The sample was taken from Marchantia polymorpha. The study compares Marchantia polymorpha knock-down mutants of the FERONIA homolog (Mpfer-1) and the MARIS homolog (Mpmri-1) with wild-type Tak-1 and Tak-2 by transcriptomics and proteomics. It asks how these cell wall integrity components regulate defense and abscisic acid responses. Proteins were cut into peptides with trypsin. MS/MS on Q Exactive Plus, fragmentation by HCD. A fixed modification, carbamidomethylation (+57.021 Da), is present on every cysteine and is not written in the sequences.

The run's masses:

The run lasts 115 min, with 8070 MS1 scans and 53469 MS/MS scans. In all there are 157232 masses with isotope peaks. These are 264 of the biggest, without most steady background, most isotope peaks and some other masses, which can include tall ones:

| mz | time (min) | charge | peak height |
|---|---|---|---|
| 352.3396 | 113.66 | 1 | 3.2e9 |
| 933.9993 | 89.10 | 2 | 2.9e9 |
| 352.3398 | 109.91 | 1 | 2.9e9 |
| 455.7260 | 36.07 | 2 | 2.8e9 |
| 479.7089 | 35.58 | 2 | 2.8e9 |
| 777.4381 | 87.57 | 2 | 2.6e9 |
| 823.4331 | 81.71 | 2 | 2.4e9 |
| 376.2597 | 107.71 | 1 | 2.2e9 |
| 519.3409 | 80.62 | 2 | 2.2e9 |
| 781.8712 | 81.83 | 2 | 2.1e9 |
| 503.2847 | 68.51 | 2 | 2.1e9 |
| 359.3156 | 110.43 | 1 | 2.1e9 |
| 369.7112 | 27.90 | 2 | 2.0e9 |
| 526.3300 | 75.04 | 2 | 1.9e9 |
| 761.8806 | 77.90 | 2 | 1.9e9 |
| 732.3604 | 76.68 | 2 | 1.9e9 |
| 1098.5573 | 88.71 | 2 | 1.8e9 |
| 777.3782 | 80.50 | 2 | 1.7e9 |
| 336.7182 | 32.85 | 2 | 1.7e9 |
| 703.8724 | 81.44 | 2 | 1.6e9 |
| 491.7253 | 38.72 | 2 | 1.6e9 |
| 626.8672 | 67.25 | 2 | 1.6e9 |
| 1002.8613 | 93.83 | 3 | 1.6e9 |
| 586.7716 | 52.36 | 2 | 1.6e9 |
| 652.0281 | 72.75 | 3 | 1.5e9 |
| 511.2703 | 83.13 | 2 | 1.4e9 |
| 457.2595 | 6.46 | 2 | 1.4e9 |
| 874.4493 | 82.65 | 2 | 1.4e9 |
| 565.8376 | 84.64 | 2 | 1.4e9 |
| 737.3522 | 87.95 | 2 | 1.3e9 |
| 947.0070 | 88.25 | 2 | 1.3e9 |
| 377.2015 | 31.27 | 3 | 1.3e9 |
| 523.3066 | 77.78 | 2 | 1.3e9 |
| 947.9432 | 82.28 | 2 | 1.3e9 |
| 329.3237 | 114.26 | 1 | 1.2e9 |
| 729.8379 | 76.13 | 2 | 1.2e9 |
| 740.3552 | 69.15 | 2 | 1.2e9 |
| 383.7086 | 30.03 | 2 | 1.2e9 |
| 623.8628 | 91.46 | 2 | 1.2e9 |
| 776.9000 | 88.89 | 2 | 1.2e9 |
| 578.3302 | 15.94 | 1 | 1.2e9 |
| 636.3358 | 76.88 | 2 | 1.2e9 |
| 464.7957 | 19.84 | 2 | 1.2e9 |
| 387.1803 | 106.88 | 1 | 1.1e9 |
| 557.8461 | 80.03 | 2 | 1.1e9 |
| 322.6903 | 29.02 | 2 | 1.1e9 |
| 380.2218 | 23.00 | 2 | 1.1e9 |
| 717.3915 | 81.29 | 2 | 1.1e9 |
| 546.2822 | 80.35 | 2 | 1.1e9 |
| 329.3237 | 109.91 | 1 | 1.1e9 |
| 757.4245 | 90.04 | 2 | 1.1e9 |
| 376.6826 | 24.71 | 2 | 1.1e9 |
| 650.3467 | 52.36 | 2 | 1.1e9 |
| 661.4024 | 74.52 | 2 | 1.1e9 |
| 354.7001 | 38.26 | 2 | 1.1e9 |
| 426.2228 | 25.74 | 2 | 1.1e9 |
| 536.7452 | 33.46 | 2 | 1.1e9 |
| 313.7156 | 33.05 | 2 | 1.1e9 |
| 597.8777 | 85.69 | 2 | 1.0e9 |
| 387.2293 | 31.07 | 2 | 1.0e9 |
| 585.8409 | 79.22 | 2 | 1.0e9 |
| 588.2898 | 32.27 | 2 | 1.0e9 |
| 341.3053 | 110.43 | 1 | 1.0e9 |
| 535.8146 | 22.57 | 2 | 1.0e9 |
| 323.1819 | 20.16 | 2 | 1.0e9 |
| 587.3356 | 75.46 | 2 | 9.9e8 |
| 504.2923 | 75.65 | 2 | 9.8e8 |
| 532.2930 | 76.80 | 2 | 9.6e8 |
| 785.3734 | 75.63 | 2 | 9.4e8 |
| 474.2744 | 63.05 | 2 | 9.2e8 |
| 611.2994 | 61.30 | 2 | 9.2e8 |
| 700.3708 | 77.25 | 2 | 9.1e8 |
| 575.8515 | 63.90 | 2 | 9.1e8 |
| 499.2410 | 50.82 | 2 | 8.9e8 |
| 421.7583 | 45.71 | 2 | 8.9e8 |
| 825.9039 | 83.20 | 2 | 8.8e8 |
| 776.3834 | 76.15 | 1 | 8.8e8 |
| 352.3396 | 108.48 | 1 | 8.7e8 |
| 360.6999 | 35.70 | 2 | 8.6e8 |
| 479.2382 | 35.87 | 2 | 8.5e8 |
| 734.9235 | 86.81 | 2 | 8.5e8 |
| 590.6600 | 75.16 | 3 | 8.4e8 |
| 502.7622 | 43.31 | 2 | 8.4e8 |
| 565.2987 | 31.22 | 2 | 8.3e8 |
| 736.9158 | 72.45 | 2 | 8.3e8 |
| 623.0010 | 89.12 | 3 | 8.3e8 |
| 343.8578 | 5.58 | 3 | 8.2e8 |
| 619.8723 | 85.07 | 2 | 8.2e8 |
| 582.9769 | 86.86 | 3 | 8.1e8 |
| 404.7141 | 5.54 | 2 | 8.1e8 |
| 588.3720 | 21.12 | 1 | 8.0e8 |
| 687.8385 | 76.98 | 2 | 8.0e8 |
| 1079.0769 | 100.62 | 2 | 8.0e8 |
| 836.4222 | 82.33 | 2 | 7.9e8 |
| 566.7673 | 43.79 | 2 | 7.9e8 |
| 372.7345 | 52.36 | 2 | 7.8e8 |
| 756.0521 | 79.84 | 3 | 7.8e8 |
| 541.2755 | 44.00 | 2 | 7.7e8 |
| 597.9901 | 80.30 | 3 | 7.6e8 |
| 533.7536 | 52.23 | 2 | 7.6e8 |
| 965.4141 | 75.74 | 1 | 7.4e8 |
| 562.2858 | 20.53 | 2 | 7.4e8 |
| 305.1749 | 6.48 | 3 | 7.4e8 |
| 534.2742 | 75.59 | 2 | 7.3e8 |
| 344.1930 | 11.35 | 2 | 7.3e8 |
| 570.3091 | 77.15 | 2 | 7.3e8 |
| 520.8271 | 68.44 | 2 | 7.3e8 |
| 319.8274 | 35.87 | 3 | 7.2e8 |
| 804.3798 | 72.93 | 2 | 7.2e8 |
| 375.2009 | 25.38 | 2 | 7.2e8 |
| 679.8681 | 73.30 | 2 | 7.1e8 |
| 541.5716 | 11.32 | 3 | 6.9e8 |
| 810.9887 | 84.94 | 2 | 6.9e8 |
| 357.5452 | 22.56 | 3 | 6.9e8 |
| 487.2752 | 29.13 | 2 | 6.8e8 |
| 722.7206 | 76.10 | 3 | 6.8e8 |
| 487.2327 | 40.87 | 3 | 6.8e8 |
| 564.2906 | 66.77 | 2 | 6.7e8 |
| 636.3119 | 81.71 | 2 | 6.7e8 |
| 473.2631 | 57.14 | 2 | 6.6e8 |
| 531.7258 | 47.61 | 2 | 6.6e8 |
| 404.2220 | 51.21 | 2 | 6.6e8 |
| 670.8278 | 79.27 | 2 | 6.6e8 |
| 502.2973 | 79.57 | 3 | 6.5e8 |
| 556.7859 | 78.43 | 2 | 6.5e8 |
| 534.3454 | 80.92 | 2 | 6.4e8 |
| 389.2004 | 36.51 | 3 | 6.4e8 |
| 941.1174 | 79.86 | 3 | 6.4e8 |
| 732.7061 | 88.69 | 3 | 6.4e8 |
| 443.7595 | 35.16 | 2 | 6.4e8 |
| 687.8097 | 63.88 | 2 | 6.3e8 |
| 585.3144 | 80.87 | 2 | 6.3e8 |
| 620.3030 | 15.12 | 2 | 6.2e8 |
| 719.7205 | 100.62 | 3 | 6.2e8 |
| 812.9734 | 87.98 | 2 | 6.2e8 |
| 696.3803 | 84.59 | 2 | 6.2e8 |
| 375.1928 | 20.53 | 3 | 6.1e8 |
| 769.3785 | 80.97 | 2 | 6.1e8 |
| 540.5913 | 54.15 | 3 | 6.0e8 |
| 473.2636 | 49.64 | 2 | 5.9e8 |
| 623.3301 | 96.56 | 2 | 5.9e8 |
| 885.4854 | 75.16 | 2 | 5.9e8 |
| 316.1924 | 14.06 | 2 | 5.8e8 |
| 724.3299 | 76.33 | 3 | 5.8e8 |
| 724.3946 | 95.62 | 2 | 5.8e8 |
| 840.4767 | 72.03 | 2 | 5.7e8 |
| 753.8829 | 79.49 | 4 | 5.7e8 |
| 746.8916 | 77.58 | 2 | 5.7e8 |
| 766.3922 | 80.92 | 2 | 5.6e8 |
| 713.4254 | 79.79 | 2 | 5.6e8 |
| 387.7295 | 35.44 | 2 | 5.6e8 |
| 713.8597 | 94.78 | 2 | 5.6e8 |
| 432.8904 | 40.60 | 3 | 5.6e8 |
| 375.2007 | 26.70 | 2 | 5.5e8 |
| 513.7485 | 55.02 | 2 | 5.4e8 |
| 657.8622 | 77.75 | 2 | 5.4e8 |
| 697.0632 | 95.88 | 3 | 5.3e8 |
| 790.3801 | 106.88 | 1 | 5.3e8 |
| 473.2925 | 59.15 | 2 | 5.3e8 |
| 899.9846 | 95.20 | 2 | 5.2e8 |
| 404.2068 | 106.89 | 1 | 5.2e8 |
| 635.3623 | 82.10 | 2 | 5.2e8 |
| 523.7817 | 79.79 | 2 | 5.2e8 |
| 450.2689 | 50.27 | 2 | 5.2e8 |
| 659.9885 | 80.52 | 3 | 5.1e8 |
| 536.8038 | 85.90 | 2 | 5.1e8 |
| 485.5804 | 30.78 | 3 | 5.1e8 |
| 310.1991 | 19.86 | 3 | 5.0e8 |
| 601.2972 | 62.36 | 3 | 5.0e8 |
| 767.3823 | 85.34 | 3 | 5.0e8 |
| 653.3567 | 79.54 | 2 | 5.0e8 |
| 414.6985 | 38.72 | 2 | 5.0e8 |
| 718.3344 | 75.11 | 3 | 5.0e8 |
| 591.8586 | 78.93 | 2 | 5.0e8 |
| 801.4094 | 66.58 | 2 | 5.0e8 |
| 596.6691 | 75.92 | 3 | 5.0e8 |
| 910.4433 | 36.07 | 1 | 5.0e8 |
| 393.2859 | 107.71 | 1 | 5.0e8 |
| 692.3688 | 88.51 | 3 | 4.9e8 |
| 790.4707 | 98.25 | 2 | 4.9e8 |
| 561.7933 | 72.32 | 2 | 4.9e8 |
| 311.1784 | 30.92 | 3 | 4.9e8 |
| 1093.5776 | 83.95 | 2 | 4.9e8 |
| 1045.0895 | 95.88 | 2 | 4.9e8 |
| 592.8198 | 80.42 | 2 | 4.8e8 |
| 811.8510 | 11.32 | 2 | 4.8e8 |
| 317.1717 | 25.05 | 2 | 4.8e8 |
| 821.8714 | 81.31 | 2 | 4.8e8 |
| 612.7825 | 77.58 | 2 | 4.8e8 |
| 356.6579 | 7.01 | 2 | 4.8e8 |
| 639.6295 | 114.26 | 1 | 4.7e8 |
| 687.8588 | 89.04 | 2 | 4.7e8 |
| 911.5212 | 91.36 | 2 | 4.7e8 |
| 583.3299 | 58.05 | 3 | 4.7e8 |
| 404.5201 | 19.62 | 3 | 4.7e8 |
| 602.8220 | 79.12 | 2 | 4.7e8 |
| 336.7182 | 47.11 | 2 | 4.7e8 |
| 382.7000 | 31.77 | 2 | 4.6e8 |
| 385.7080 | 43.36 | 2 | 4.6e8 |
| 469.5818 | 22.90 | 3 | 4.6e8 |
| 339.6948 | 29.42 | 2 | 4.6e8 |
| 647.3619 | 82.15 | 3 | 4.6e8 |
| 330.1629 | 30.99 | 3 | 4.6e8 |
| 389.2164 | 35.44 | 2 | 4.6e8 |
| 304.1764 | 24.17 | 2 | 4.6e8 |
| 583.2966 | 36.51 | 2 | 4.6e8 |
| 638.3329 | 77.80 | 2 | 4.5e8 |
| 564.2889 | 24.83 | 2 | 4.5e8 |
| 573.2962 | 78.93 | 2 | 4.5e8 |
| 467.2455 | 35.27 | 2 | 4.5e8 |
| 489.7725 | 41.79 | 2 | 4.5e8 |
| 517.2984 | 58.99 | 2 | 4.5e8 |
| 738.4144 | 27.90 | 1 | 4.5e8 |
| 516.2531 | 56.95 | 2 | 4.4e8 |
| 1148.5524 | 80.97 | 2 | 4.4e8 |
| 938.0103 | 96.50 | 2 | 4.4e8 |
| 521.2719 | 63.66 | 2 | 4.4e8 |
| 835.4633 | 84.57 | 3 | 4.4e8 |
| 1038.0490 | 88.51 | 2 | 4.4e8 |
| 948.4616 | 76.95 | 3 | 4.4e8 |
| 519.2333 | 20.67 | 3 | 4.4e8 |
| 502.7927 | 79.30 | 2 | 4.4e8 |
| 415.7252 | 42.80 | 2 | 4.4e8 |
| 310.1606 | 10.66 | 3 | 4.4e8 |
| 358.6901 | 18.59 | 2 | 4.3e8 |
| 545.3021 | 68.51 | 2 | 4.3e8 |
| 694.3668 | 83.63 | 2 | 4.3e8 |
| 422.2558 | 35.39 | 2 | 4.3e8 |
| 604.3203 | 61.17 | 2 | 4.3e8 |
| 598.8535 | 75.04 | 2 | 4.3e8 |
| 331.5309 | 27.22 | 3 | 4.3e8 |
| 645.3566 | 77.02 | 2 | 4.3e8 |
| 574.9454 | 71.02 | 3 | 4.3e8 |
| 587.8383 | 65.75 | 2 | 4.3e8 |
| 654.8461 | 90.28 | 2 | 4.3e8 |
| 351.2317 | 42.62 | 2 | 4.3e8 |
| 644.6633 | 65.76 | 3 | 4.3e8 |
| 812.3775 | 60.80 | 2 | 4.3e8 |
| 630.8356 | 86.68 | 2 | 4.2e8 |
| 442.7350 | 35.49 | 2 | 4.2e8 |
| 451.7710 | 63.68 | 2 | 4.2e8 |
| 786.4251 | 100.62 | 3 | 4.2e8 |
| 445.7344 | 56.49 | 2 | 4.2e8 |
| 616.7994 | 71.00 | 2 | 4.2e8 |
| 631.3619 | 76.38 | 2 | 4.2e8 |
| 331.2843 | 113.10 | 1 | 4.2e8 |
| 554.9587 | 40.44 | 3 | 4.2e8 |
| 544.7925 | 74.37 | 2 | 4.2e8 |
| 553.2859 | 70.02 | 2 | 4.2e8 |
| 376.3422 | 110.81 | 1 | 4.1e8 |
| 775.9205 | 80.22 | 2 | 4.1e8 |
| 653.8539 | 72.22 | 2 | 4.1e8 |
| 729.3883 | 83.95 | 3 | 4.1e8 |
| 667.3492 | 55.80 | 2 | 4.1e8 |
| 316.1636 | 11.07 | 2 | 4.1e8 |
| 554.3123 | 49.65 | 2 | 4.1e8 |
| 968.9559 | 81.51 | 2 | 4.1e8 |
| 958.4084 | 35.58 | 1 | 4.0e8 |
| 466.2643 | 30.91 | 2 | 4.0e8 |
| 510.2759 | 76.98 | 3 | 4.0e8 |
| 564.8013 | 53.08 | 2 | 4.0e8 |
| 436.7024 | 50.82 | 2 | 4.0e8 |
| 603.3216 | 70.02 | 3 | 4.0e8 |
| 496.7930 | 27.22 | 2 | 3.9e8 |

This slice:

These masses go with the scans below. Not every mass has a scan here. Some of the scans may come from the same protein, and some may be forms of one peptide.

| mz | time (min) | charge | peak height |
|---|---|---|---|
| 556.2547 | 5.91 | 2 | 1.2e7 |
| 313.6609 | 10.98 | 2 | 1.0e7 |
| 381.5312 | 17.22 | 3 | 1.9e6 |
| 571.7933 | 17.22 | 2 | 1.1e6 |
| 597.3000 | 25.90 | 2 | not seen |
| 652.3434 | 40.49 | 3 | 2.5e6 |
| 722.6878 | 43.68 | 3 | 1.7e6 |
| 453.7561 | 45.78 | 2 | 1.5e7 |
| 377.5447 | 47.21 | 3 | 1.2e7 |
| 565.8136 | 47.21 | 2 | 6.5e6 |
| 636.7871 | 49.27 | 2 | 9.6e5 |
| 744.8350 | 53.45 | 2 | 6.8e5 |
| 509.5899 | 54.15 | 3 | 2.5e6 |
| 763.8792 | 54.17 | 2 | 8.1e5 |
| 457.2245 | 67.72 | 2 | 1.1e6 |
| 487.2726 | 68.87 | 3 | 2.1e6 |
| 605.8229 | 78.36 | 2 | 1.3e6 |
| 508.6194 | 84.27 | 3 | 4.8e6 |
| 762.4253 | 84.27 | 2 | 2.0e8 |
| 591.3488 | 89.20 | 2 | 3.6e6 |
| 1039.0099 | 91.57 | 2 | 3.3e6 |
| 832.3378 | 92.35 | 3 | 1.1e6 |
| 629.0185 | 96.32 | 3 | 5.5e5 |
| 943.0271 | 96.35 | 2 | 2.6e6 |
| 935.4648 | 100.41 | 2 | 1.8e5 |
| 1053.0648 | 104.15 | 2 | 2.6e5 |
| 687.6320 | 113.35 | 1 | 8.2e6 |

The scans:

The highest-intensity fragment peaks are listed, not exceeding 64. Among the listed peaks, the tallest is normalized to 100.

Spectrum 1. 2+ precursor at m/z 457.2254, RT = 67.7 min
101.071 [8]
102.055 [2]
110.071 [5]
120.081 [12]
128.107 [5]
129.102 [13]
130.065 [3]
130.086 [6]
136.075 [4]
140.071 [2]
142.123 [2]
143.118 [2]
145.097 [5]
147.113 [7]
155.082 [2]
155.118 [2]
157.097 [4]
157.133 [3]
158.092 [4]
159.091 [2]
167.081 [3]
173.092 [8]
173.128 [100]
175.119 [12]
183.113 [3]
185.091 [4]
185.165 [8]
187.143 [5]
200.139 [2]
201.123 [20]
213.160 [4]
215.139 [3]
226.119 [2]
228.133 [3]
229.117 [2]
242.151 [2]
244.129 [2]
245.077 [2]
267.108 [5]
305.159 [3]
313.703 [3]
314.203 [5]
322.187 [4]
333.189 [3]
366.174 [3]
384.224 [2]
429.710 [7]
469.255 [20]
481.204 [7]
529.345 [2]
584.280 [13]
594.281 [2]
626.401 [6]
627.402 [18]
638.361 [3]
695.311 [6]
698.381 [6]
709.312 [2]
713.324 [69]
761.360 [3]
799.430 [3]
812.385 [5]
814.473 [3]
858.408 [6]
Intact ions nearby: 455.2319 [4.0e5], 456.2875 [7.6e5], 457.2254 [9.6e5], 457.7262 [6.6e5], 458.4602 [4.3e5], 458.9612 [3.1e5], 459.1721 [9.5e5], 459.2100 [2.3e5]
Ions assigned: y1 = 175.119, y2 = 322.187, y3 = 469.255, y4 = 584.280, y5 = 713.324, y6 = 812.385, b2 = 201.123, y1-NH3 = 158.092, y2-NH3 = 305.159, y5-H2O = 695.311, b2-H2O = 183.113, a2 = 173.128, int(VE) = 229.117, int(ED) = 245.077, Imm-E = 102.055, Imm-F = 120.081
Call: TVEDFFR (prob. 0.99)

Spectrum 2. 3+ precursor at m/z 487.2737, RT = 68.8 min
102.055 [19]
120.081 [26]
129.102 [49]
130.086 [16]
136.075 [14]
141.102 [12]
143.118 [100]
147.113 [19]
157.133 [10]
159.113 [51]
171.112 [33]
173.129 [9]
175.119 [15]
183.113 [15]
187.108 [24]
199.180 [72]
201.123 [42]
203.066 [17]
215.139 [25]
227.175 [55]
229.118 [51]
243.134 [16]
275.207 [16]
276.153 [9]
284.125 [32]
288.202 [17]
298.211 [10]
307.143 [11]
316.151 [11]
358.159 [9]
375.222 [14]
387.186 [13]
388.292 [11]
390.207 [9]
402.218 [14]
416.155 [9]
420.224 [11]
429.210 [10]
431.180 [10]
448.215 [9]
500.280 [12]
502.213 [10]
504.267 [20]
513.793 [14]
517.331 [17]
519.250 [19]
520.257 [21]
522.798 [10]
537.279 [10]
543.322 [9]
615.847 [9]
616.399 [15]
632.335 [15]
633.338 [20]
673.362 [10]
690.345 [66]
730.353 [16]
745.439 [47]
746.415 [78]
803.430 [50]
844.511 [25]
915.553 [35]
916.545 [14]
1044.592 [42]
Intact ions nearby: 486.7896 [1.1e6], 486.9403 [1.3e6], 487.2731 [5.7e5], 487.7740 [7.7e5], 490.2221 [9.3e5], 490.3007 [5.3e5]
Ions assigned: y1 = 147.113, y2 = 275.207, y3 = 388.292, y4 = 517.331, y5 = 616.399, y6 = 745.439, y7 = 844.511, y8 = 915.553, y9 = 1044.592, y9++ = 522.798, y11++ = 615.847, y12++ = 673.362, b2 = 229.118, b3 = 316.151, y1-H2O = 129.102, y1-NH3 = 130.086, y9-H2O++ = 513.793, a2 = 201.123, int(EVE) = 358.159, int(SVEA) = 387.186, Imm-E = 102.055
Call: IDSVEAVEVELKK as its M+1 isotope (prob. 0.99)

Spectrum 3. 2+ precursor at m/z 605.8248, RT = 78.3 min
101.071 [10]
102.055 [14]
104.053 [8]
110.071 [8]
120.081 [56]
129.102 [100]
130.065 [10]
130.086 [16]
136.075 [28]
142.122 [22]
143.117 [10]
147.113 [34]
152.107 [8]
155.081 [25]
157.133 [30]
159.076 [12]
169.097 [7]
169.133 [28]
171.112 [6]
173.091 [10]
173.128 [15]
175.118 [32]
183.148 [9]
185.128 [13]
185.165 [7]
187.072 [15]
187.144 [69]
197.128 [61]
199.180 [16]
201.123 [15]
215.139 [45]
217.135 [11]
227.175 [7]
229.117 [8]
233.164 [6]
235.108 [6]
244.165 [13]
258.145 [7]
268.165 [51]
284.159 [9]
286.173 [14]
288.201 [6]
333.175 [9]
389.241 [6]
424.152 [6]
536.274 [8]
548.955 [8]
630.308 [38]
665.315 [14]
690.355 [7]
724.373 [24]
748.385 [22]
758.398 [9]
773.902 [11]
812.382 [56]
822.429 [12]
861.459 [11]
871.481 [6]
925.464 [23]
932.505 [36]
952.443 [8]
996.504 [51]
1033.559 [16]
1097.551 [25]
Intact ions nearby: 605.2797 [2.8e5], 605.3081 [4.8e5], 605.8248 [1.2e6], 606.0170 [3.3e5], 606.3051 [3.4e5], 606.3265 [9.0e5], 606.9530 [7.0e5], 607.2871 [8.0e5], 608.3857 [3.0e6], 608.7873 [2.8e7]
Ions assigned: y1 = 147.113, y3 = 389.241, y4 = 536.274, y5 = 665.315, y6 = 812.382, y7 = 925.464, y8 = 996.504, y9 = 1097.551, b2 = 215.139, b3 = 286.173, y1-H2O = 129.102, y1-NH3 = 130.086, y2-H2O = 258.145, y6-CH4SO = 748.385, y8-CH4SO = 932.505, y9-CH4SO = 1033.559, b2-H2O = 197.128, b3-H2O = 268.165, a2 = 187.144, int(TA-H2O) = 155.081, int(AI-CO) = 157.133, int(TA) = 173.091, int(AI) = 185.128, int(FEM[Oxidation]) = 424.152, Imm-E = 102.055, Imm-M = 104.053, Imm-F = 120.081
Call: ITAIFEM[Oxidation]LEK (prob. 0.99)

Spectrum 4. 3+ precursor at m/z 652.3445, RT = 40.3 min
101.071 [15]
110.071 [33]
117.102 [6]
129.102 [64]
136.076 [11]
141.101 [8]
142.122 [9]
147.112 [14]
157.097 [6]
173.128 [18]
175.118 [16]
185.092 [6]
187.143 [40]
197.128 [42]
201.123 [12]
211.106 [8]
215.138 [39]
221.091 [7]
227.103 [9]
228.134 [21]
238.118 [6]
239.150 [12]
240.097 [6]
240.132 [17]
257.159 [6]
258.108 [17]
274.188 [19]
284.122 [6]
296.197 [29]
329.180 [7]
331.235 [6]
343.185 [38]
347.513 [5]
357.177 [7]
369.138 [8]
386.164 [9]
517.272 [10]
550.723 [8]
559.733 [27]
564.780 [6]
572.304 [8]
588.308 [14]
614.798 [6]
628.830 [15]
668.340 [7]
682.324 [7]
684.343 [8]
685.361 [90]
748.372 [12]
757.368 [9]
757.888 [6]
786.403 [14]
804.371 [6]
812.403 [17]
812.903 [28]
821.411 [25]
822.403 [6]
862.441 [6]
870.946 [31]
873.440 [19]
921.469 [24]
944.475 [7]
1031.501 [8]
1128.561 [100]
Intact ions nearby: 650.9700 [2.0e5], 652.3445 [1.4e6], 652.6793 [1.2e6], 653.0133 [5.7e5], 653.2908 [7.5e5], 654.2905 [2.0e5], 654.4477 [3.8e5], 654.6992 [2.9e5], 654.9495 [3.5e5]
Ions assigned: y1 = 175.118, y2 = 274.188, y4 = 517.272, y5 = 588.308, y6 = 685.361, y6++ = 343.185, y7 = 786.403, y8 = 873.440, y9 = 944.475, y10 = 1031.501, y11 = 1128.561, y11++ = 564.780, y12++ = 628.830, y15++ = 821.411, y16++ = 870.946, y17++ = 921.469, b2 = 215.138, y2-NH3 = 257.159, y6-NH3 = 668.340, y13-NH3++ = 684.343, y14-H2O++ = 748.372, y15-H2O++ = 812.403, y15-NH3++ = 812.903, b2-H2O = 197.128, b3-H2O = 296.197, a2 = 187.143, int(PS-CO) = 157.097, int(TV-CO) = 173.128, int(PS) = 185.092, int(TV) = 201.123, int(VQ) = 228.134, int(QE-H2O) = 240.097, int(QE) = 258.108, int(TVQ) = 329.180, int(VQE) = 357.177, int(QEQ) = 386.164, Imm-Q = 101.071
Call: ITVQEQKPSASTPANEVR (prob. 0.99)

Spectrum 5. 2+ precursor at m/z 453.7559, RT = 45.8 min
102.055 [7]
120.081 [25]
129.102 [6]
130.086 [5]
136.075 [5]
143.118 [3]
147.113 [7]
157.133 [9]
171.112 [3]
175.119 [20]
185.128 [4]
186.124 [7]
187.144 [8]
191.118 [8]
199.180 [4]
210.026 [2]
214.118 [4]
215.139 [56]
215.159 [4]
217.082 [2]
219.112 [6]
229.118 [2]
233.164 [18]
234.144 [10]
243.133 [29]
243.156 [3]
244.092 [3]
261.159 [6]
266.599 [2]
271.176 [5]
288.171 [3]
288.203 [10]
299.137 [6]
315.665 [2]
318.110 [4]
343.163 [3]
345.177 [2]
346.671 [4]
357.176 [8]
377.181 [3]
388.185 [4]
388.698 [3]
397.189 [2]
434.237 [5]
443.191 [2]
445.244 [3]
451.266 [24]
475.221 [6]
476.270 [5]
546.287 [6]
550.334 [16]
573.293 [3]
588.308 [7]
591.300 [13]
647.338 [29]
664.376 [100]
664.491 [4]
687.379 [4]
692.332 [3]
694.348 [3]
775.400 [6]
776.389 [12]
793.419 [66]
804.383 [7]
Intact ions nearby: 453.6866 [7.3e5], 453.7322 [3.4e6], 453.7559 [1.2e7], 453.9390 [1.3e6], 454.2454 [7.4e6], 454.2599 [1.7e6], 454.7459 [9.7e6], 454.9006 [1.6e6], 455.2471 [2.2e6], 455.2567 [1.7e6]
Ions assigned: y1 = 175.119, y2 = 288.203, y3 = 451.266, y4 = 550.334, y5 = 664.376, y6 = 793.419, b2 = 243.133, b3 = 357.176, y2-NH3 = 271.176, y3-NH3 = 434.237, y6-NH3 = 776.389, y6-NH3++ = 388.698, a2 = 215.139, prec-NH3++ = 445.244, int(NV-CO) = 186.124, int(NV) = 214.118, int(EN) = 244.092, int(ENV) = 343.163, int(NVY) = 377.181, Imm-E = 102.055, Imm-Y = 136.075
Call: IENVYLR (prob. 0.99)

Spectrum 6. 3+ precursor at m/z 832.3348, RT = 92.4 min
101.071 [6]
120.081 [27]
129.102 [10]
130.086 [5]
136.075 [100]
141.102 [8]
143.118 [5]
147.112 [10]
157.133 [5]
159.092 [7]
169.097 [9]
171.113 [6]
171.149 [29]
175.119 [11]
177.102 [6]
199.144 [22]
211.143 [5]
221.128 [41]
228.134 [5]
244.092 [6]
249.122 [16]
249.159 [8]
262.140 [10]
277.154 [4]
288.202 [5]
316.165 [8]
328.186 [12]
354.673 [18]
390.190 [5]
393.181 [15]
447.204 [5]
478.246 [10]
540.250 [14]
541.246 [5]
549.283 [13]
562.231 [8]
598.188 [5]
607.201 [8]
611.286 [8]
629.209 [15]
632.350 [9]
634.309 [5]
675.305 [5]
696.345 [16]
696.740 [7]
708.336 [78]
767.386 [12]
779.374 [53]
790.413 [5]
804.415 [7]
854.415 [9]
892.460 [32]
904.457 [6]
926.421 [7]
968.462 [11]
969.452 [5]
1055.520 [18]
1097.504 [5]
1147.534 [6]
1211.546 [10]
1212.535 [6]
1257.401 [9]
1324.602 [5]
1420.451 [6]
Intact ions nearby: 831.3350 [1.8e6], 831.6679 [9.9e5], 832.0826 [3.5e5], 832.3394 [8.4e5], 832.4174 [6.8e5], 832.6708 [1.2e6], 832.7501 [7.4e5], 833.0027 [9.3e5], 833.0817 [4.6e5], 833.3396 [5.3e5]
Ions assigned: no assignments
Call: no confident match

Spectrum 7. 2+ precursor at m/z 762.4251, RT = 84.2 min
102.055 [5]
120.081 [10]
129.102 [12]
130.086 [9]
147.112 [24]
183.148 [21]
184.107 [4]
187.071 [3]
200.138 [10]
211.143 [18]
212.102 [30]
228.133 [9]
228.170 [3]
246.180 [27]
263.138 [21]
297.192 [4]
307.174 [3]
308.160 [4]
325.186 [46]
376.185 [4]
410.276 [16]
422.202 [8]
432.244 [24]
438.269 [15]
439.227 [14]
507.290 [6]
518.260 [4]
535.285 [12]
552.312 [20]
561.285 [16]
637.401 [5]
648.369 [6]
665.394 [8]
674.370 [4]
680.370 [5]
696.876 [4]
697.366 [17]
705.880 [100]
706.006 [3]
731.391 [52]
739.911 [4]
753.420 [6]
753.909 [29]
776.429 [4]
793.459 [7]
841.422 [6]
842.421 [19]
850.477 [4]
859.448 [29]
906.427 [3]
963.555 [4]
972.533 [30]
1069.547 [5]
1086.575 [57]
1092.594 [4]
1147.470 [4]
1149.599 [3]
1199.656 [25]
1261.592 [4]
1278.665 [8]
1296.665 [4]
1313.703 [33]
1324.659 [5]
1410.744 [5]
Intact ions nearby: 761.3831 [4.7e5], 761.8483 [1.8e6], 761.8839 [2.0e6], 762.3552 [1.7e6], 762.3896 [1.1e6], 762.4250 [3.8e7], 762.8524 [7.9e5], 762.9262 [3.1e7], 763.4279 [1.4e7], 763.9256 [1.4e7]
Ions assigned: y1 = 147.112, y2 = 246.180, y4 = 432.244, y5 = 561.285, y6 = 674.370, y7 = 731.391, y8 = 859.448, y9 = 972.533, y10 = 1086.575, y11 = 1199.656, y12 = 1313.703, y13 = 1410.744, y13++ = 705.880, b2 = 211.143, b3 = 325.186, b4 = 438.269, b5 = 552.312, b6 = 665.394, b7 = 793.459, b8 = 850.477, b9 = 963.555, b10 = 1092.594, b12 = 1278.665, y1-H2O = 129.102, y1-NH3 = 130.086, y2-H2O = 228.170, y8-NH3 = 842.421, y10-NH3 = 1069.547, y12-NH3 = 1296.665, y13-H2O++ = 696.876, y13-NH3++ = 697.366, b3-H2O = 307.174, b3-NH3 = 308.160, b5-NH3 = 535.285, b6-NH3 = 648.369, b7-NH3 = 776.429, a2 = 183.148, a3 = 297.192, a4 = 410.276, a6 = 637.401, prec-H2O++ = 753.420, prec-NH3++ = 753.909, int(PN-CO) = 184.107, int(EG) = 187.071, int(NL-CO) = 200.138, int(PN) = 212.102, int(NL) = 228.133, int(PNLN) = 439.227, int(PNLNLQ) = 680.370, Imm-E = 102.055
Call: LPNLNLQGLEGEVK (prob. 0.99)

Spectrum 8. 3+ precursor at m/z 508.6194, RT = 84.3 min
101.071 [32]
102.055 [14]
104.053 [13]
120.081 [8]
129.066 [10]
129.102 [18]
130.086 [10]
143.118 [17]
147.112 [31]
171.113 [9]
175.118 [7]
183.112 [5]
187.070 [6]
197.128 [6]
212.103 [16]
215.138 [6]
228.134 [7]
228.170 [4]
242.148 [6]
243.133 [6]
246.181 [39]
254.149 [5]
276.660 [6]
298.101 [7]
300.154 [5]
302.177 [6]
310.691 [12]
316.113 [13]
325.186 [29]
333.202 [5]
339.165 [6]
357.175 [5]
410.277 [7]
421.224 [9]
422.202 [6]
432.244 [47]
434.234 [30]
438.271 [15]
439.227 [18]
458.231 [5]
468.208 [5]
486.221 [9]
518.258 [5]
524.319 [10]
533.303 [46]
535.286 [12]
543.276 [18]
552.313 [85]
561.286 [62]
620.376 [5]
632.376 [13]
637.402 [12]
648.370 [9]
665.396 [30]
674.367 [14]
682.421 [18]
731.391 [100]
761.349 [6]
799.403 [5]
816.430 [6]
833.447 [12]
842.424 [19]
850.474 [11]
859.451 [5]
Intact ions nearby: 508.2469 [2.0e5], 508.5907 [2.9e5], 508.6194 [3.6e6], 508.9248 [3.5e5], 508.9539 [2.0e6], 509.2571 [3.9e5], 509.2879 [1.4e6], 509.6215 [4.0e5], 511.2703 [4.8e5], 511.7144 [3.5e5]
Same neutral mass as scan 7, in a different charge state and at about the same time. Recurring here: that scan's b8, y1, y2, y4, y5, y6, y7 and y8.
Ions assigned: y1 = 147.112, y2 = 246.181, y4 = 432.244, y5 = 561.286, y6 = 674.367, y7 = 731.391, y8 = 859.451, b3 = 325.186, b4 = 438.271, b5 = 552.313, b6 = 665.396, b8 = 850.474, y1-H2O = 129.102, y1-NH3 = 130.086, y2-H2O = 228.170, y5-H2O = 543.276, y8-NH3 = 842.424, y8-H2O++ = 421.224, b5-NH3 = 535.286, b6-NH3 = 648.370, b8-NH3 = 833.447, a4 = 410.277, a5 = 524.319, a6 = 637.402, int(GL-CO) = 143.118, int(GL) = 171.113, int(EG) = 187.070, int(PN) = 212.103, int(LE-CO) = 215.138, int(NL) = 228.134, int(LQ) = 242.148, int(LE) = 243.133, int(EGE-H2O) = 298.101, int(GLE) = 300.154, int(EGE) = 316.113, int(GLEG) = 357.175, int(PNLN) = 439.227, Imm-Q = 101.071, Imm-E = 102.055
Call: LPNLNLQGLEGEVK (prob. 0.98)

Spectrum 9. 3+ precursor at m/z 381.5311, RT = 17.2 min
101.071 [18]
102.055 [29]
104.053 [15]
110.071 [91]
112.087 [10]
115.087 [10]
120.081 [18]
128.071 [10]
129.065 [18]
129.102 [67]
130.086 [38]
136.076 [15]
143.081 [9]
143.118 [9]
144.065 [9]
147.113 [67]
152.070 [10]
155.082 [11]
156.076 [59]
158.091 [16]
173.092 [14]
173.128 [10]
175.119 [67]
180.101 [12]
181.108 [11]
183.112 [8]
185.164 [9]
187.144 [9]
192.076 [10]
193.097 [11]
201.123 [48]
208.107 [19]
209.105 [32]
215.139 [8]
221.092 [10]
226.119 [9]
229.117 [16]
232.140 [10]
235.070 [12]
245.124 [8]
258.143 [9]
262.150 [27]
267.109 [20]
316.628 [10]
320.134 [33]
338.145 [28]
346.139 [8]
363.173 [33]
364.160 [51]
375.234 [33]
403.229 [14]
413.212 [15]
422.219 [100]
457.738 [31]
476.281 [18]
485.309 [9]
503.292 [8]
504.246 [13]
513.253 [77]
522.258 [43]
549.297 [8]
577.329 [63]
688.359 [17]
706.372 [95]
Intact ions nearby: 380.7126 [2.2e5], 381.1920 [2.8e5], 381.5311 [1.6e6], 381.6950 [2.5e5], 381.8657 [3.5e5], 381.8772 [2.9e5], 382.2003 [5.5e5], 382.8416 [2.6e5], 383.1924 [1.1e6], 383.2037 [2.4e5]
Ions assigned: y1 = 175.119, y2 = 262.150, y3 = 375.234, y4 = 476.281, y5 = 577.329, y6 = 706.372, y7++ = 422.219, y8++ = 457.738, y9++ = 522.258, b2 = 229.117, y1-NH3 = 158.091, y2-NH3 = 245.124, y6-H2O = 688.359, y7-H2O++ = 413.212, y9-H2O++ = 513.253, a2 = 201.123, int(AH-CO) = 181.108, int(TL-CO) = 187.144, int(AH) = 209.105, int(TL) = 215.139, int(HE) = 267.109, int(EAH-H2O) = 320.134, int(EAH) = 338.145, Imm-E = 102.055, Imm-H = 110.071, Imm-R-NH3 = 112.087
Call: VEAHETTLSR (prob. 0.99)

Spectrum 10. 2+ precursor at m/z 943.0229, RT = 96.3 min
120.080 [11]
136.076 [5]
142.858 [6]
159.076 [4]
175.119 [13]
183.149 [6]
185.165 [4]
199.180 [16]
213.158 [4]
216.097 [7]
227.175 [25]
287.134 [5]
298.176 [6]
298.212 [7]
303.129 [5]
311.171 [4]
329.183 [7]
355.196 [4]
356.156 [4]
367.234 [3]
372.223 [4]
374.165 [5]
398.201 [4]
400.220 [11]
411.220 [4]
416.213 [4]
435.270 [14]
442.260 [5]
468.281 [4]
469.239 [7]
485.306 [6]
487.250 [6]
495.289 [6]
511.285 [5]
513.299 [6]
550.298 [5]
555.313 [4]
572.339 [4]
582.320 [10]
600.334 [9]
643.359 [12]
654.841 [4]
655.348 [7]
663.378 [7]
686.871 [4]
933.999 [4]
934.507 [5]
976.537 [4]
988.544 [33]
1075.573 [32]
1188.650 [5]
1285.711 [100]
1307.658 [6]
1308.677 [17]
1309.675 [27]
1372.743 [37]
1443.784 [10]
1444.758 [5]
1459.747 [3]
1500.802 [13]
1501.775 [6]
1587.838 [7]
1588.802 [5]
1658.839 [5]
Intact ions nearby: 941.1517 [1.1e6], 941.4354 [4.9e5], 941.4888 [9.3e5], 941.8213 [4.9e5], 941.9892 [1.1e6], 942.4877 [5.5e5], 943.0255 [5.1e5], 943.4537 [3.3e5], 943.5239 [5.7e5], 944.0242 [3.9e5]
Ions assigned: y1 = 175.119, y3 = 435.270, y4 = 550.298, y5 = 663.378, y8 = 988.544, y9 = 1075.573, y10 = 1188.650, y11 = 1285.711, y11++ = 643.359, y12 = 1372.743, y12++ = 686.871, y13 = 1443.784, y14 = 1500.802, y15 = 1587.838, b2 = 227.175, b3 = 298.212, b5 = 442.260, b6 = 513.299, b7 = 600.334, b4-H2O = 367.234, b6-H2O = 495.289, b7-H2O = 582.320, b11-H2O = 976.537, a2 = 199.180, a6 = 485.306, a7 = 572.339, prec-NH3++ = 934.507, int(AS) = 159.076, int(VL-CO) = 185.165, int(VL) = 213.158, int(ASG) = 216.097, int(ASGA) = 287.134, int(SPI) = 298.176, int(SGAS) = 303.129, int(LASG) = 329.183, Imm-F = 120.080
Call: LLASGASPISPEVLDFLR (prob. 0.99)

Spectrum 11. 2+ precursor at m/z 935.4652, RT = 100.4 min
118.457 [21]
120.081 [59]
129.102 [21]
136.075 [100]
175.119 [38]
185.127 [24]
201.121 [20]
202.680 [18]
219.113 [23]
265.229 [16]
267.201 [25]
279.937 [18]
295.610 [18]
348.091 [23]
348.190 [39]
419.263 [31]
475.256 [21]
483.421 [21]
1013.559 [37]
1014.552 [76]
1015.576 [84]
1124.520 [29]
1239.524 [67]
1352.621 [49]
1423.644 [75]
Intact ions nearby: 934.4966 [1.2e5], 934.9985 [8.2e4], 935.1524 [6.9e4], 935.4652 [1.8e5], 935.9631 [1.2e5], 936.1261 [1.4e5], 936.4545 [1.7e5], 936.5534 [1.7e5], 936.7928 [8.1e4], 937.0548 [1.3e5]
Ions assigned: no assignments
Call: no peptide assigned

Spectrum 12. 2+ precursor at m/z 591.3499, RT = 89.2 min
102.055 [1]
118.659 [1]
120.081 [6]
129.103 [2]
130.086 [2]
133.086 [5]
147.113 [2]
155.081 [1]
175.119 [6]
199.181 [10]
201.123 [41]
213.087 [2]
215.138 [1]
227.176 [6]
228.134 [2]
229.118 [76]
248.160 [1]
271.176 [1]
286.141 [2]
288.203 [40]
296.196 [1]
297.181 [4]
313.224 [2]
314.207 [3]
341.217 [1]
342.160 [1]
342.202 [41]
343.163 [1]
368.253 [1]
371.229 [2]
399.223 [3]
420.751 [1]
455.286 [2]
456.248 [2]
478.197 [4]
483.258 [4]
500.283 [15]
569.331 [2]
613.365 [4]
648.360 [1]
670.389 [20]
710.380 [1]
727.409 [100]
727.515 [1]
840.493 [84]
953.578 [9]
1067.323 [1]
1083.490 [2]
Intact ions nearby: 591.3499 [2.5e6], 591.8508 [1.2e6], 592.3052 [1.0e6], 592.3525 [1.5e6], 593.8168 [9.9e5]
Ions assigned: y1 = 175.119, y2 = 288.203, y4 = 500.283, y5 = 613.365, y6 = 670.389, y7 = 727.409, y8 = 840.493, y8++ = 420.751, y9 = 953.578, b2 = 229.118, b3 = 342.202, b4 = 455.286, b6 = 569.331, y2-NH3 = 271.176, y4-NH3 = 483.258, y7-NH3 = 710.380, a2 = 201.123, a3 = 314.207, int(LI-CO) = 199.181, int(PD) = 213.087, int(LI) = 227.176, int(LGG) = 228.134, int(ILGG) = 341.217
Call: DLILGGLPDLR (prob. 0.99)

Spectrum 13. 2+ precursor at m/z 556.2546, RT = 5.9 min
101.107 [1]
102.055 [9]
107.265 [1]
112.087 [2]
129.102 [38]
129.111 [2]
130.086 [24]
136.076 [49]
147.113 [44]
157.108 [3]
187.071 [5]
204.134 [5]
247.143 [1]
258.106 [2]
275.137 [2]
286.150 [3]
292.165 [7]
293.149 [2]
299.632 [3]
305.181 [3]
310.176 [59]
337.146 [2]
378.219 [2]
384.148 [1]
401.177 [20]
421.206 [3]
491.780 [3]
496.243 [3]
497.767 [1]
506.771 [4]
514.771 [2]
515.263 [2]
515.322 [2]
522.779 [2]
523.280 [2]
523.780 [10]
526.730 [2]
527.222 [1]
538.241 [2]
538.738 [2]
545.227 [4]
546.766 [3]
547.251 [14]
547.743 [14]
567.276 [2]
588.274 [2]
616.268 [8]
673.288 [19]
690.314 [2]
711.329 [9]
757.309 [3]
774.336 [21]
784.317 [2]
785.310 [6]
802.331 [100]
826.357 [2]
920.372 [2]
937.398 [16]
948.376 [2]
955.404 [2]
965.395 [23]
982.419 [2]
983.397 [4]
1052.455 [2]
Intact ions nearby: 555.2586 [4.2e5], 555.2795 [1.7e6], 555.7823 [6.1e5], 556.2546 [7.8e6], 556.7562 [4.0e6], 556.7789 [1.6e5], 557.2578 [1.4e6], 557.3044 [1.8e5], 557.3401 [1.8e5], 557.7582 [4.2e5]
Ions assigned: y1 = 147.113, y2 = 310.176, y4 = 496.243, y5 = 567.276, y7 = 711.329, y8 = 826.357, y9 = 955.404, b2 = 286.150, b3 = 401.177, b5 = 545.227, b6 = 616.268, b7 = 673.288, b7++ = 337.146, b8 = 802.331, b9 = 965.395, y1-H2O = 129.102, y1-NH3 = 130.086, y2-H2O = 292.165, y2-NH3 = 293.149, y3-H2O = 421.206, y5-H2O++ = 275.137, b3-NH3 = 384.148, b5-H2O = 527.222, b6-H2O++ = 299.632, b8-H2O = 784.317, b8-NH3 = 785.310, b9-NH3 = 948.376, a1 = 129.111, a6 = 588.274, a8 = 774.336, a9 = 937.398, prec-H2O++ = 547.251, prec-NH3++ = 547.743, int(GE) = 187.071, int(AGE) = 258.106, Imm-K = 101.107, Imm-E = 102.055, Imm-R-NH3 = 112.087, Imm-Y = 136.076
Call: REDGSAGEYK (prob. 0.99)

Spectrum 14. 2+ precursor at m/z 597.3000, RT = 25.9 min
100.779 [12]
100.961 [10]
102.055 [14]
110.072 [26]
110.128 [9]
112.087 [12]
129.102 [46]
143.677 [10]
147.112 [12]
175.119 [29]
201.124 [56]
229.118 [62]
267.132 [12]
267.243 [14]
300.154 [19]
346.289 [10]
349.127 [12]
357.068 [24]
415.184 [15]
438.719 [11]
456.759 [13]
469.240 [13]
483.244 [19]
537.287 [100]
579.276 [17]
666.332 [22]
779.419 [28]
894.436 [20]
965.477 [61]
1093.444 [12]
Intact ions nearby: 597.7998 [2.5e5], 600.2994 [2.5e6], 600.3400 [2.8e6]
Ions assigned: y1 = 175.119, y4 = 537.287, y5 = 666.332, y6 = 779.419, y7 = 894.436, y8 = 965.477, y8++ = 483.244, b2 = 229.118, b3 = 300.154, b4 = 415.184, y7-H2O++ = 438.719, a2 = 201.124, Imm-E = 102.055, Imm-H = 110.072, Imm-R-NH3 = 112.087
Call: VEADLEPHQR (prob. 0.99)

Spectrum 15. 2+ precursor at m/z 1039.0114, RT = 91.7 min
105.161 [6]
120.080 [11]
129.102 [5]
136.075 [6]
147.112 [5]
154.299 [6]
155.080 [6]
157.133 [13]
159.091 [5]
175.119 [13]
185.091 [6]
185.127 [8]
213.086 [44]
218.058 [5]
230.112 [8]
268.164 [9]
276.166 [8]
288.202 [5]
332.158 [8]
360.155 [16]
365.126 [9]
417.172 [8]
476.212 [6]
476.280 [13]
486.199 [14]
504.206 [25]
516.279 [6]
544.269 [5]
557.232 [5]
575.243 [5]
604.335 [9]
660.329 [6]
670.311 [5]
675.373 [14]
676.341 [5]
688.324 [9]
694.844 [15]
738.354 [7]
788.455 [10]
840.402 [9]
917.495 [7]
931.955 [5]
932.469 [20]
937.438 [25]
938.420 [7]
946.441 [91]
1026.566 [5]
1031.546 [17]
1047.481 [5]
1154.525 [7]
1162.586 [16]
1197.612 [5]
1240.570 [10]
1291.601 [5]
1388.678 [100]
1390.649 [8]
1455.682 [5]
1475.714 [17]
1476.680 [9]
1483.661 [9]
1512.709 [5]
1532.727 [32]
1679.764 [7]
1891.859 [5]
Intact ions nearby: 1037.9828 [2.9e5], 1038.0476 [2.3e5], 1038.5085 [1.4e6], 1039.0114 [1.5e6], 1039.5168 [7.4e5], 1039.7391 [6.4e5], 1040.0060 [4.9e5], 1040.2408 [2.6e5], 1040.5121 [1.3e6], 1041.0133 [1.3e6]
Ions assigned: y1 = 175.119, y2 = 276.166, y4 = 476.280, y5 = 604.335, y6 = 675.373, y7 = 788.455, y8 = 917.495, y9 = 1031.546, y9++ = 516.279, y10 = 1162.586, y11 = 1291.601, y12 = 1388.678, y12++ = 694.844, y13 = 1475.714, y13++ = 738.354, y14 = 1532.727, y15 = 1679.764, y15++ = 840.402, y17 = 1891.859, y17++ = 946.441, b2 = 185.127, b5 = 544.269, b7 = 688.324, y17-H2O++ = 937.438, b7-H2O = 670.311, a2 = 157.133, a7 = 660.329, int(SP) = 185.091, int(PD) = 213.086, int(PDF) = 360.155, int(PDFG) = 417.172, int(PDFGS) = 504.206, Imm-F = 120.080
Call: ALPDFGSPEMNELAQSITR as its M+1 isotope (prob. 0.99)

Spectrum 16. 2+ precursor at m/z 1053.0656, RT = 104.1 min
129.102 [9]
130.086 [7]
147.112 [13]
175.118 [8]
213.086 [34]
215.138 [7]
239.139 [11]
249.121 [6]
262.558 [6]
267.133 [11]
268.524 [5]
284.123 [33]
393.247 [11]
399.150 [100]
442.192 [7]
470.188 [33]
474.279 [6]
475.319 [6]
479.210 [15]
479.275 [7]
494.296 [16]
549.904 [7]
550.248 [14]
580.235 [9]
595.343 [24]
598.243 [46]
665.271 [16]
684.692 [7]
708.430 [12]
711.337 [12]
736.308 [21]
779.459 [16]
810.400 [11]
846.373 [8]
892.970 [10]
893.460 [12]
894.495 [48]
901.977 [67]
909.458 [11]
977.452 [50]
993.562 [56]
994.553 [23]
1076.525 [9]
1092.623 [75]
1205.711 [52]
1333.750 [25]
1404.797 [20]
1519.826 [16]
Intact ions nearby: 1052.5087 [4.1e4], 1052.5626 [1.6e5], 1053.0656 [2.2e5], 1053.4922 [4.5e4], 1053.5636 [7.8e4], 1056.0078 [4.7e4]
Ions assigned: no assignments
Call: unidentified

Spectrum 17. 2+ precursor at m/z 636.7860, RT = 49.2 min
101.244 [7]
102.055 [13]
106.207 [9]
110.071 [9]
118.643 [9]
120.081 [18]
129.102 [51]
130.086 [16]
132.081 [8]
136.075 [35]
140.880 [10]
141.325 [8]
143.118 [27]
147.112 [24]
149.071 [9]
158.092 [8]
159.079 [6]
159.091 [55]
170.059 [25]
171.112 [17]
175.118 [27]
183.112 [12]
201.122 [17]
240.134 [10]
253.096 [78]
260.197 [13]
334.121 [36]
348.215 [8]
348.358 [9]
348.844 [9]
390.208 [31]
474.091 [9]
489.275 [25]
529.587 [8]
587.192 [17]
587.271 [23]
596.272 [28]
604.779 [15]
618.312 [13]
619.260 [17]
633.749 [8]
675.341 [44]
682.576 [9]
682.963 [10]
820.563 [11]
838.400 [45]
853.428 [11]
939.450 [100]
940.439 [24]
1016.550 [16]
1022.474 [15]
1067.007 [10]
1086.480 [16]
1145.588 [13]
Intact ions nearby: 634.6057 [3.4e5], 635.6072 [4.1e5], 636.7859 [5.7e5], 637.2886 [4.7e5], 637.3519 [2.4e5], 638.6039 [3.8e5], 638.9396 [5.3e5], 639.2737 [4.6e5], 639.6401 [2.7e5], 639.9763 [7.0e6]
Ions assigned: y1 = 175.118, y4 = 390.208, y5 = 489.275, y6 = 618.312, y7 = 675.341, y8 = 838.400, y9 = 939.450, y10 = 1086.480, b2 = 334.121, y1-NH3 = 158.092, Imm-E = 102.055, Imm-Y = 136.075, Imm-W = 159.091
Call: WM[Oxidation]TYGEVGASR (prob. 0.99)

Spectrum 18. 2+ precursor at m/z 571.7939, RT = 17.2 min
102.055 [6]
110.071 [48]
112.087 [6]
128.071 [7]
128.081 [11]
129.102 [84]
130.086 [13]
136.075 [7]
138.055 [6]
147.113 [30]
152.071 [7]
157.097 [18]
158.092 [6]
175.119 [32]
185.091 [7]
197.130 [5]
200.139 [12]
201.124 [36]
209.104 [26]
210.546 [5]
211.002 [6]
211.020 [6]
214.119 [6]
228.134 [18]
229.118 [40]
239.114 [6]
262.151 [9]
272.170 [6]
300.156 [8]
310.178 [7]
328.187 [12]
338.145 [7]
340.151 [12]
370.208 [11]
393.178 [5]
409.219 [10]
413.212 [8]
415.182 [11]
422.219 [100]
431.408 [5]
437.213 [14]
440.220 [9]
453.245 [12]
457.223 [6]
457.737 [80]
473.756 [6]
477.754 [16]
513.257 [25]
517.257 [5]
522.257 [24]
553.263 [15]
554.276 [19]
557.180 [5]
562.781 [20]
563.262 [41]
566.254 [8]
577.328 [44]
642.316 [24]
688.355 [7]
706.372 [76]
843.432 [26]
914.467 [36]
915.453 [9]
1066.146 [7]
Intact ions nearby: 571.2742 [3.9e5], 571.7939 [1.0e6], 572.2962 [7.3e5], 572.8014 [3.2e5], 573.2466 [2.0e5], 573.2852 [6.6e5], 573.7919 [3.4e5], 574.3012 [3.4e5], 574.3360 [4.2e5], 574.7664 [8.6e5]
The same neutral mass as scan 9, in a different charge state and at about the same time. Shared peaks include scan 9's b2, y1, y2, y5, y6, y7++, y8++ and y9++.
Ions assigned: y1 = 175.119, y2 = 262.151, y5 = 577.328, y6 = 706.372, y7 = 843.432, y7++ = 422.219, y8 = 914.467, y8++ = 457.737, y9++ = 522.257, b2 = 229.118, b3 = 300.156, b4 = 437.213, b5 = 566.254, y1-NH3 = 158.092, y6-H2O = 688.355, y7-H2O++ = 413.212, y9-H2O++ = 513.257, a2 = 201.124, a4 = 409.219, prec-H2O++ = 562.781, int(AH) = 209.104, int(EAH) = 338.145, Imm-E = 102.055, Imm-H = 110.071, Imm-R-NH3 = 112.087
Call: VEAHETTLSR (prob. 0.99)

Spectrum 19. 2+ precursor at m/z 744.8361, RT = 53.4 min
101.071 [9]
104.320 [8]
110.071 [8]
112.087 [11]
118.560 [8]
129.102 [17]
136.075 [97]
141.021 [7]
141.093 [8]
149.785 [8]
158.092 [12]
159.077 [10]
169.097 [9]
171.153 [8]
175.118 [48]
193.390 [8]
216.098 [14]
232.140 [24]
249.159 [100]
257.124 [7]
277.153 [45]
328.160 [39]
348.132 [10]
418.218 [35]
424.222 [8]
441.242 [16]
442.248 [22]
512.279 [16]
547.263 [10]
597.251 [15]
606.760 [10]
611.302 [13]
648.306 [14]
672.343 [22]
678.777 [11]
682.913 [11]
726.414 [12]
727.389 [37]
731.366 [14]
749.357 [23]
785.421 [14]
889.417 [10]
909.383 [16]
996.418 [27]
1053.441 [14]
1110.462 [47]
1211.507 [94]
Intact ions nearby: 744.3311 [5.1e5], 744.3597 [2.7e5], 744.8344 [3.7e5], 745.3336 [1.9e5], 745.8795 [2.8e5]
Ions assigned: y1 = 175.118, y2 = 232.140, y3 = 418.218, y4 = 547.263, y5 = 648.306, y6 = 749.357, y7 = 909.383, y8 = 996.418, y9 = 1053.441, y10 = 1110.462, y11 = 1211.507, b2 = 277.153, y1-NH3 = 158.092, y11-H2O++ = 597.251, y12-H2O++ = 678.777, a2 = 249.159, int(TG) = 159.077, int(TGG) = 216.098, Imm-R-NH3 = 112.087, Imm-Y = 136.075
Call: LYTGGSCTTEWGR as its M+1 isotope (prob. 0.99)

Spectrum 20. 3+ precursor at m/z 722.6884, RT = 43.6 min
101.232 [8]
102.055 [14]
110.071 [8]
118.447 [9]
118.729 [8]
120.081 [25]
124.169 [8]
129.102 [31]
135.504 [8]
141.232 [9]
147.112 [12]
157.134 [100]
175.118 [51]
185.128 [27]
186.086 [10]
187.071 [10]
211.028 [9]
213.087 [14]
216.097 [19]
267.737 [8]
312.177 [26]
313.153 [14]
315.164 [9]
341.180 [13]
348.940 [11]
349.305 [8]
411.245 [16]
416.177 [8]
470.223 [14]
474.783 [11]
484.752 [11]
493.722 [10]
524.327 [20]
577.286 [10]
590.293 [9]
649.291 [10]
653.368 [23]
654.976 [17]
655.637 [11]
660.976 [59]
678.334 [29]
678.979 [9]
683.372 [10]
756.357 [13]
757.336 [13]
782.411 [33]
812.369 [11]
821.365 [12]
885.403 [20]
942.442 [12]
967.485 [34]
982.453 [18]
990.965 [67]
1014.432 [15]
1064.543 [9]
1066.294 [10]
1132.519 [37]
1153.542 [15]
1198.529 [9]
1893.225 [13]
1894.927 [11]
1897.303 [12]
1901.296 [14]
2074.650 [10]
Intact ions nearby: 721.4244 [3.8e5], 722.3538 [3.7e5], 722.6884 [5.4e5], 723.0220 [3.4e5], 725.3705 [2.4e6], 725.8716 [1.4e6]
Ions assigned: y1 = 175.118, y2 = 312.177, y3 = 411.245, y4 = 524.327, y5 = 653.368, y6 = 782.411, y8 = 967.485, y10 = 1153.542, y10++ = 577.286, y14++ = 756.357, y17++ = 942.442, y18++ = 990.965, y18+++ = 660.976, b2 = 185.128, b16++ = 821.365, y18-NH3++ = 982.453, b16-H2O++ = 812.369, a2 = 157.134, int(GQ) = 186.086, int(GE) = 187.071, int(PD) = 213.087, int(PDK) = 341.180, int(PDKE) = 470.223, Imm-E = 102.055, Imm-H = 110.071
Call: ALPDKETGEAGEGQEELVHR as its M+1 isotope (prob. 0.99)

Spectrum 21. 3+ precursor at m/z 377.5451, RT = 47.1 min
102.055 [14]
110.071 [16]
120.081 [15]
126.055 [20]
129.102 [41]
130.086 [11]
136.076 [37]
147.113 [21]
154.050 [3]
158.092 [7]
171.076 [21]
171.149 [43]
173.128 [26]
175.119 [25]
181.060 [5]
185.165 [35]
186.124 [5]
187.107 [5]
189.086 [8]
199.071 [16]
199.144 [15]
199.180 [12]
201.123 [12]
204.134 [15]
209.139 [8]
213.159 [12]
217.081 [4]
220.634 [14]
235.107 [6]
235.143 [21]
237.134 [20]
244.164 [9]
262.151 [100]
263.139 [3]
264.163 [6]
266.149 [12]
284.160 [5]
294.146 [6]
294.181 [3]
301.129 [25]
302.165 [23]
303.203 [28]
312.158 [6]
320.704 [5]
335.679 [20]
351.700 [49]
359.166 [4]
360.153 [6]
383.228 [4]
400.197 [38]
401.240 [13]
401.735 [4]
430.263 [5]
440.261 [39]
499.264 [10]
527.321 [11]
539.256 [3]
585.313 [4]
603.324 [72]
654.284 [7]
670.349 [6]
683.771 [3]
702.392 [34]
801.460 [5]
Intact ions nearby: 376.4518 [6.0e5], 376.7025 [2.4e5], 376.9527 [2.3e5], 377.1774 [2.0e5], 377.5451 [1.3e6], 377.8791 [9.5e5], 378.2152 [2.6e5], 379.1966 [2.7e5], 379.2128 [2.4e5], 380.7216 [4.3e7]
Ions assigned: y1 = 147.113, y2 = 204.134, y3 = 303.203, y4 = 440.261, y4++ = 220.634, y5 = 603.324, y5++ = 302.165, y6 = 702.392, y6++ = 351.700, y7 = 801.460, b2 = 217.081, y1-H2O = 129.102, y1-NH3 = 130.086, y2-H2O = 186.124, y2-NH3 = 187.107, b2-H2O = 199.071, b3-H2O = 312.158, a1 = 102.055, a2 = 189.086, int(VYH) = 400.197, int(VVYH) = 499.264, Imm-H = 110.071, Imm-Y = 136.076
Call: ESLVVYHVGK (prob. 0.99)

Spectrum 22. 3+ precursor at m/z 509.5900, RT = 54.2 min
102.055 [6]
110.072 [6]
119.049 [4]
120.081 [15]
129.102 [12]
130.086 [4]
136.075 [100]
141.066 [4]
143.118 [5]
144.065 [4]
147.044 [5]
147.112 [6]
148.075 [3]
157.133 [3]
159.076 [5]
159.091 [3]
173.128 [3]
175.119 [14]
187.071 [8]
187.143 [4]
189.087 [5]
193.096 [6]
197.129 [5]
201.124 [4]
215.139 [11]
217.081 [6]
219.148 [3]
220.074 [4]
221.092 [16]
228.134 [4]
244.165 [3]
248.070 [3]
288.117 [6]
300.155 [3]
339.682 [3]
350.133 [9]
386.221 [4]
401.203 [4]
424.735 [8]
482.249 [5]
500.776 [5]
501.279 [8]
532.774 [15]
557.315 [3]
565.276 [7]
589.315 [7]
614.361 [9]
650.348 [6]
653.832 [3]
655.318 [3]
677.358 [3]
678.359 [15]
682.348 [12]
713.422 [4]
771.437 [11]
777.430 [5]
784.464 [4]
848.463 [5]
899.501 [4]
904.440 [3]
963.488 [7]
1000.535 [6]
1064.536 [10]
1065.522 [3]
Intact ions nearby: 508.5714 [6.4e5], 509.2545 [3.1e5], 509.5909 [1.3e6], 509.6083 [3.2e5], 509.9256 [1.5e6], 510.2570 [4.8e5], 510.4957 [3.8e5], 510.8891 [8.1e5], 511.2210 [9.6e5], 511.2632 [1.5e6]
Ions assigned: y1 = 175.119, y4 = 565.276, y5 = 678.359, y5++ = 339.682, y6 = 777.430, y7 = 848.463, y7++ = 424.735, y8 = 963.488, y8++ = 482.249, y9 = 1064.536, y9++ = 532.774, y10++ = 589.315, y11++ = 653.832, y12++ = 682.348, b2 = 221.092, b3 = 350.133, y4-CH4SO = 501.279, y5-CH4SO = 614.361, y7-CH4SO = 784.464, y9-CH4SO = 1000.535, y9-CH4SO++ = 500.776, y10-CH4SO++ = 557.315, y12-CH4SO++ = 650.348, a2 = 193.096, int(GE-CO) = 159.076, int(GE) = 187.071, int(IT-CO) = 187.143, int(TD-CO) = 189.087, int(IT-H2O) = 197.129, int(IT) = 215.139, int(TD) = 217.081, int(TDA) = 288.117, int(GEI) = 300.155, int(GEIT) = 401.203, Imm-E = 102.055, Imm-Y = 136.075
Call: YGEITDAVIM[Oxidation]KDR (prob. 0.99)

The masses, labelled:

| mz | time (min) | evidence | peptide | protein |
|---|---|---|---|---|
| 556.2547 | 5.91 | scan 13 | REDGSAGEYK | Long-chain-fatty-acid--CoA ligase (A0A176VG60) |
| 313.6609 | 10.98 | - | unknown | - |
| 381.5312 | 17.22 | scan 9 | VEAHETTLSR | CBM20 domain-containing protein (A0AAF6C015) |
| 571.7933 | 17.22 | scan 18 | VEAHETTLSR | CBM20 domain-containing protein (A0AAF6C015) |
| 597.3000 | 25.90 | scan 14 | VEADLEPHQR | CBM20 domain-containing protein (A0AAF6C015) |
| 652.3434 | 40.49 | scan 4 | ITVQEQKPSASTPANEVR | CBM20 domain-containing protein (A0AAF6C015) |
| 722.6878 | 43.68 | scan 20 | ALPDKETGEAGEGQEELVHR as its M+1 isotope | CBM20 domain-containing protein (A0AAF6C015) |
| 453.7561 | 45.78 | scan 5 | IENVYLR | Long-chain-fatty-acid--CoA ligase (A0A176VG60) |
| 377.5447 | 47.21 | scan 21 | ESLVVYHVGK | Ferredoxin thioredoxin reductase alpha chain domain-containing protein (A0A176VQQ7) |
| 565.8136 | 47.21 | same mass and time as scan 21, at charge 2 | ESLVVYHVGK | Ferredoxin thioredoxin reductase alpha chain domain-containing protein (A0A176VQQ7) |
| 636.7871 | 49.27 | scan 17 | WM[Oxidation]TYGEVGASR | Long-chain-fatty-acid--CoA ligase (A0A176VG60) |
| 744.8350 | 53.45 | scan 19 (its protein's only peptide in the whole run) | LYTGGSCTTEWGR as its M+1 isotope | C-type lectin domain-containing protein (A0A2R6VXK9) (rests on one peptide) |
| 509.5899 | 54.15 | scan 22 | YGEITDAVIM[Oxidation]KDR | RRM domain-containing protein (A0A176VFW3) |
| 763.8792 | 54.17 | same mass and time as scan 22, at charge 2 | YGEITDAVIM[Oxidation]KDR | RRM domain-containing protein (A0A176VFW3) |
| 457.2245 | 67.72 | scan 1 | TVEDFFR | CBM20 domain-containing protein (A0AAF6C015) |
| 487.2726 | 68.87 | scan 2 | IDSVEAVEVELKK as its M+1 isotope | CBM20 domain-containing protein (A0AAF6C015) |
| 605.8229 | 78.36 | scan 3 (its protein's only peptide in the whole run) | ITAIFEM[Oxidation]LEK | histone deacetylase (A0A176W531) (rests on one peptide) |
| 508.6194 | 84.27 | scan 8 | LPNLNLQGLEGEVK | Ferredoxin thioredoxin reductase alpha chain domain-containing protein (A0A176VQQ7) |
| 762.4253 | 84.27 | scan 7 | LPNLNLQGLEGEVK | Ferredoxin thioredoxin reductase alpha chain domain-containing protein (A0A176VQQ7) |
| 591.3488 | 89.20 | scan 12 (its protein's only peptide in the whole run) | DLILGGLPDLR | Uncharacterized protein (A0A176VGN0) (rests on one peptide) |
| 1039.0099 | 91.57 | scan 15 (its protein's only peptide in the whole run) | ALPDFGSPEMNELAQSITR as its M+1 isotope | AAA+ ATPase domain-containing protein (A0AAF6AXX9) (rests on one peptide) |
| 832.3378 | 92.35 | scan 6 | unknown | - |
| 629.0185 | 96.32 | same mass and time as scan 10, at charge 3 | LLASGASPISPEVLDFLR | Long-chain-fatty-acid--CoA ligase (A0A176VG60) |
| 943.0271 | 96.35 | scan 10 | LLASGASPISPEVLDFLR | Long-chain-fatty-acid--CoA ligase (A0A176VG60) |
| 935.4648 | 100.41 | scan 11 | unknown | - |
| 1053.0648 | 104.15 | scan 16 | unknown | - |
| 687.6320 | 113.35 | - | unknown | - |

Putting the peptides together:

- Scans 1, 2, 4, 9, 14, 18 and 20: 6 peptides of CBM20 domain-containing protein (Mp_7g15630, A0AAF6C015). These scans cover residues 92-109, 141-147, 452-471, 498-507, 732-744 and 1276-1285 of its 1428 residues.
- Scans 5, 10, 13 and 17: 4 peptides of Long-chain-fatty-acid--CoA ligase (AXG93_960s1340, A0A176VG60). These scans cover residues 108-128, 419-436 and 565-571 of its 726 residues.
- Scans 7, 8 and 21: 2 peptides of Ferredoxin thioredoxin reductase alpha chain domain-containing protein (AXG93_620s1110, A0A176VQQ7). These scans cover residues 104-127 of its 172 residues.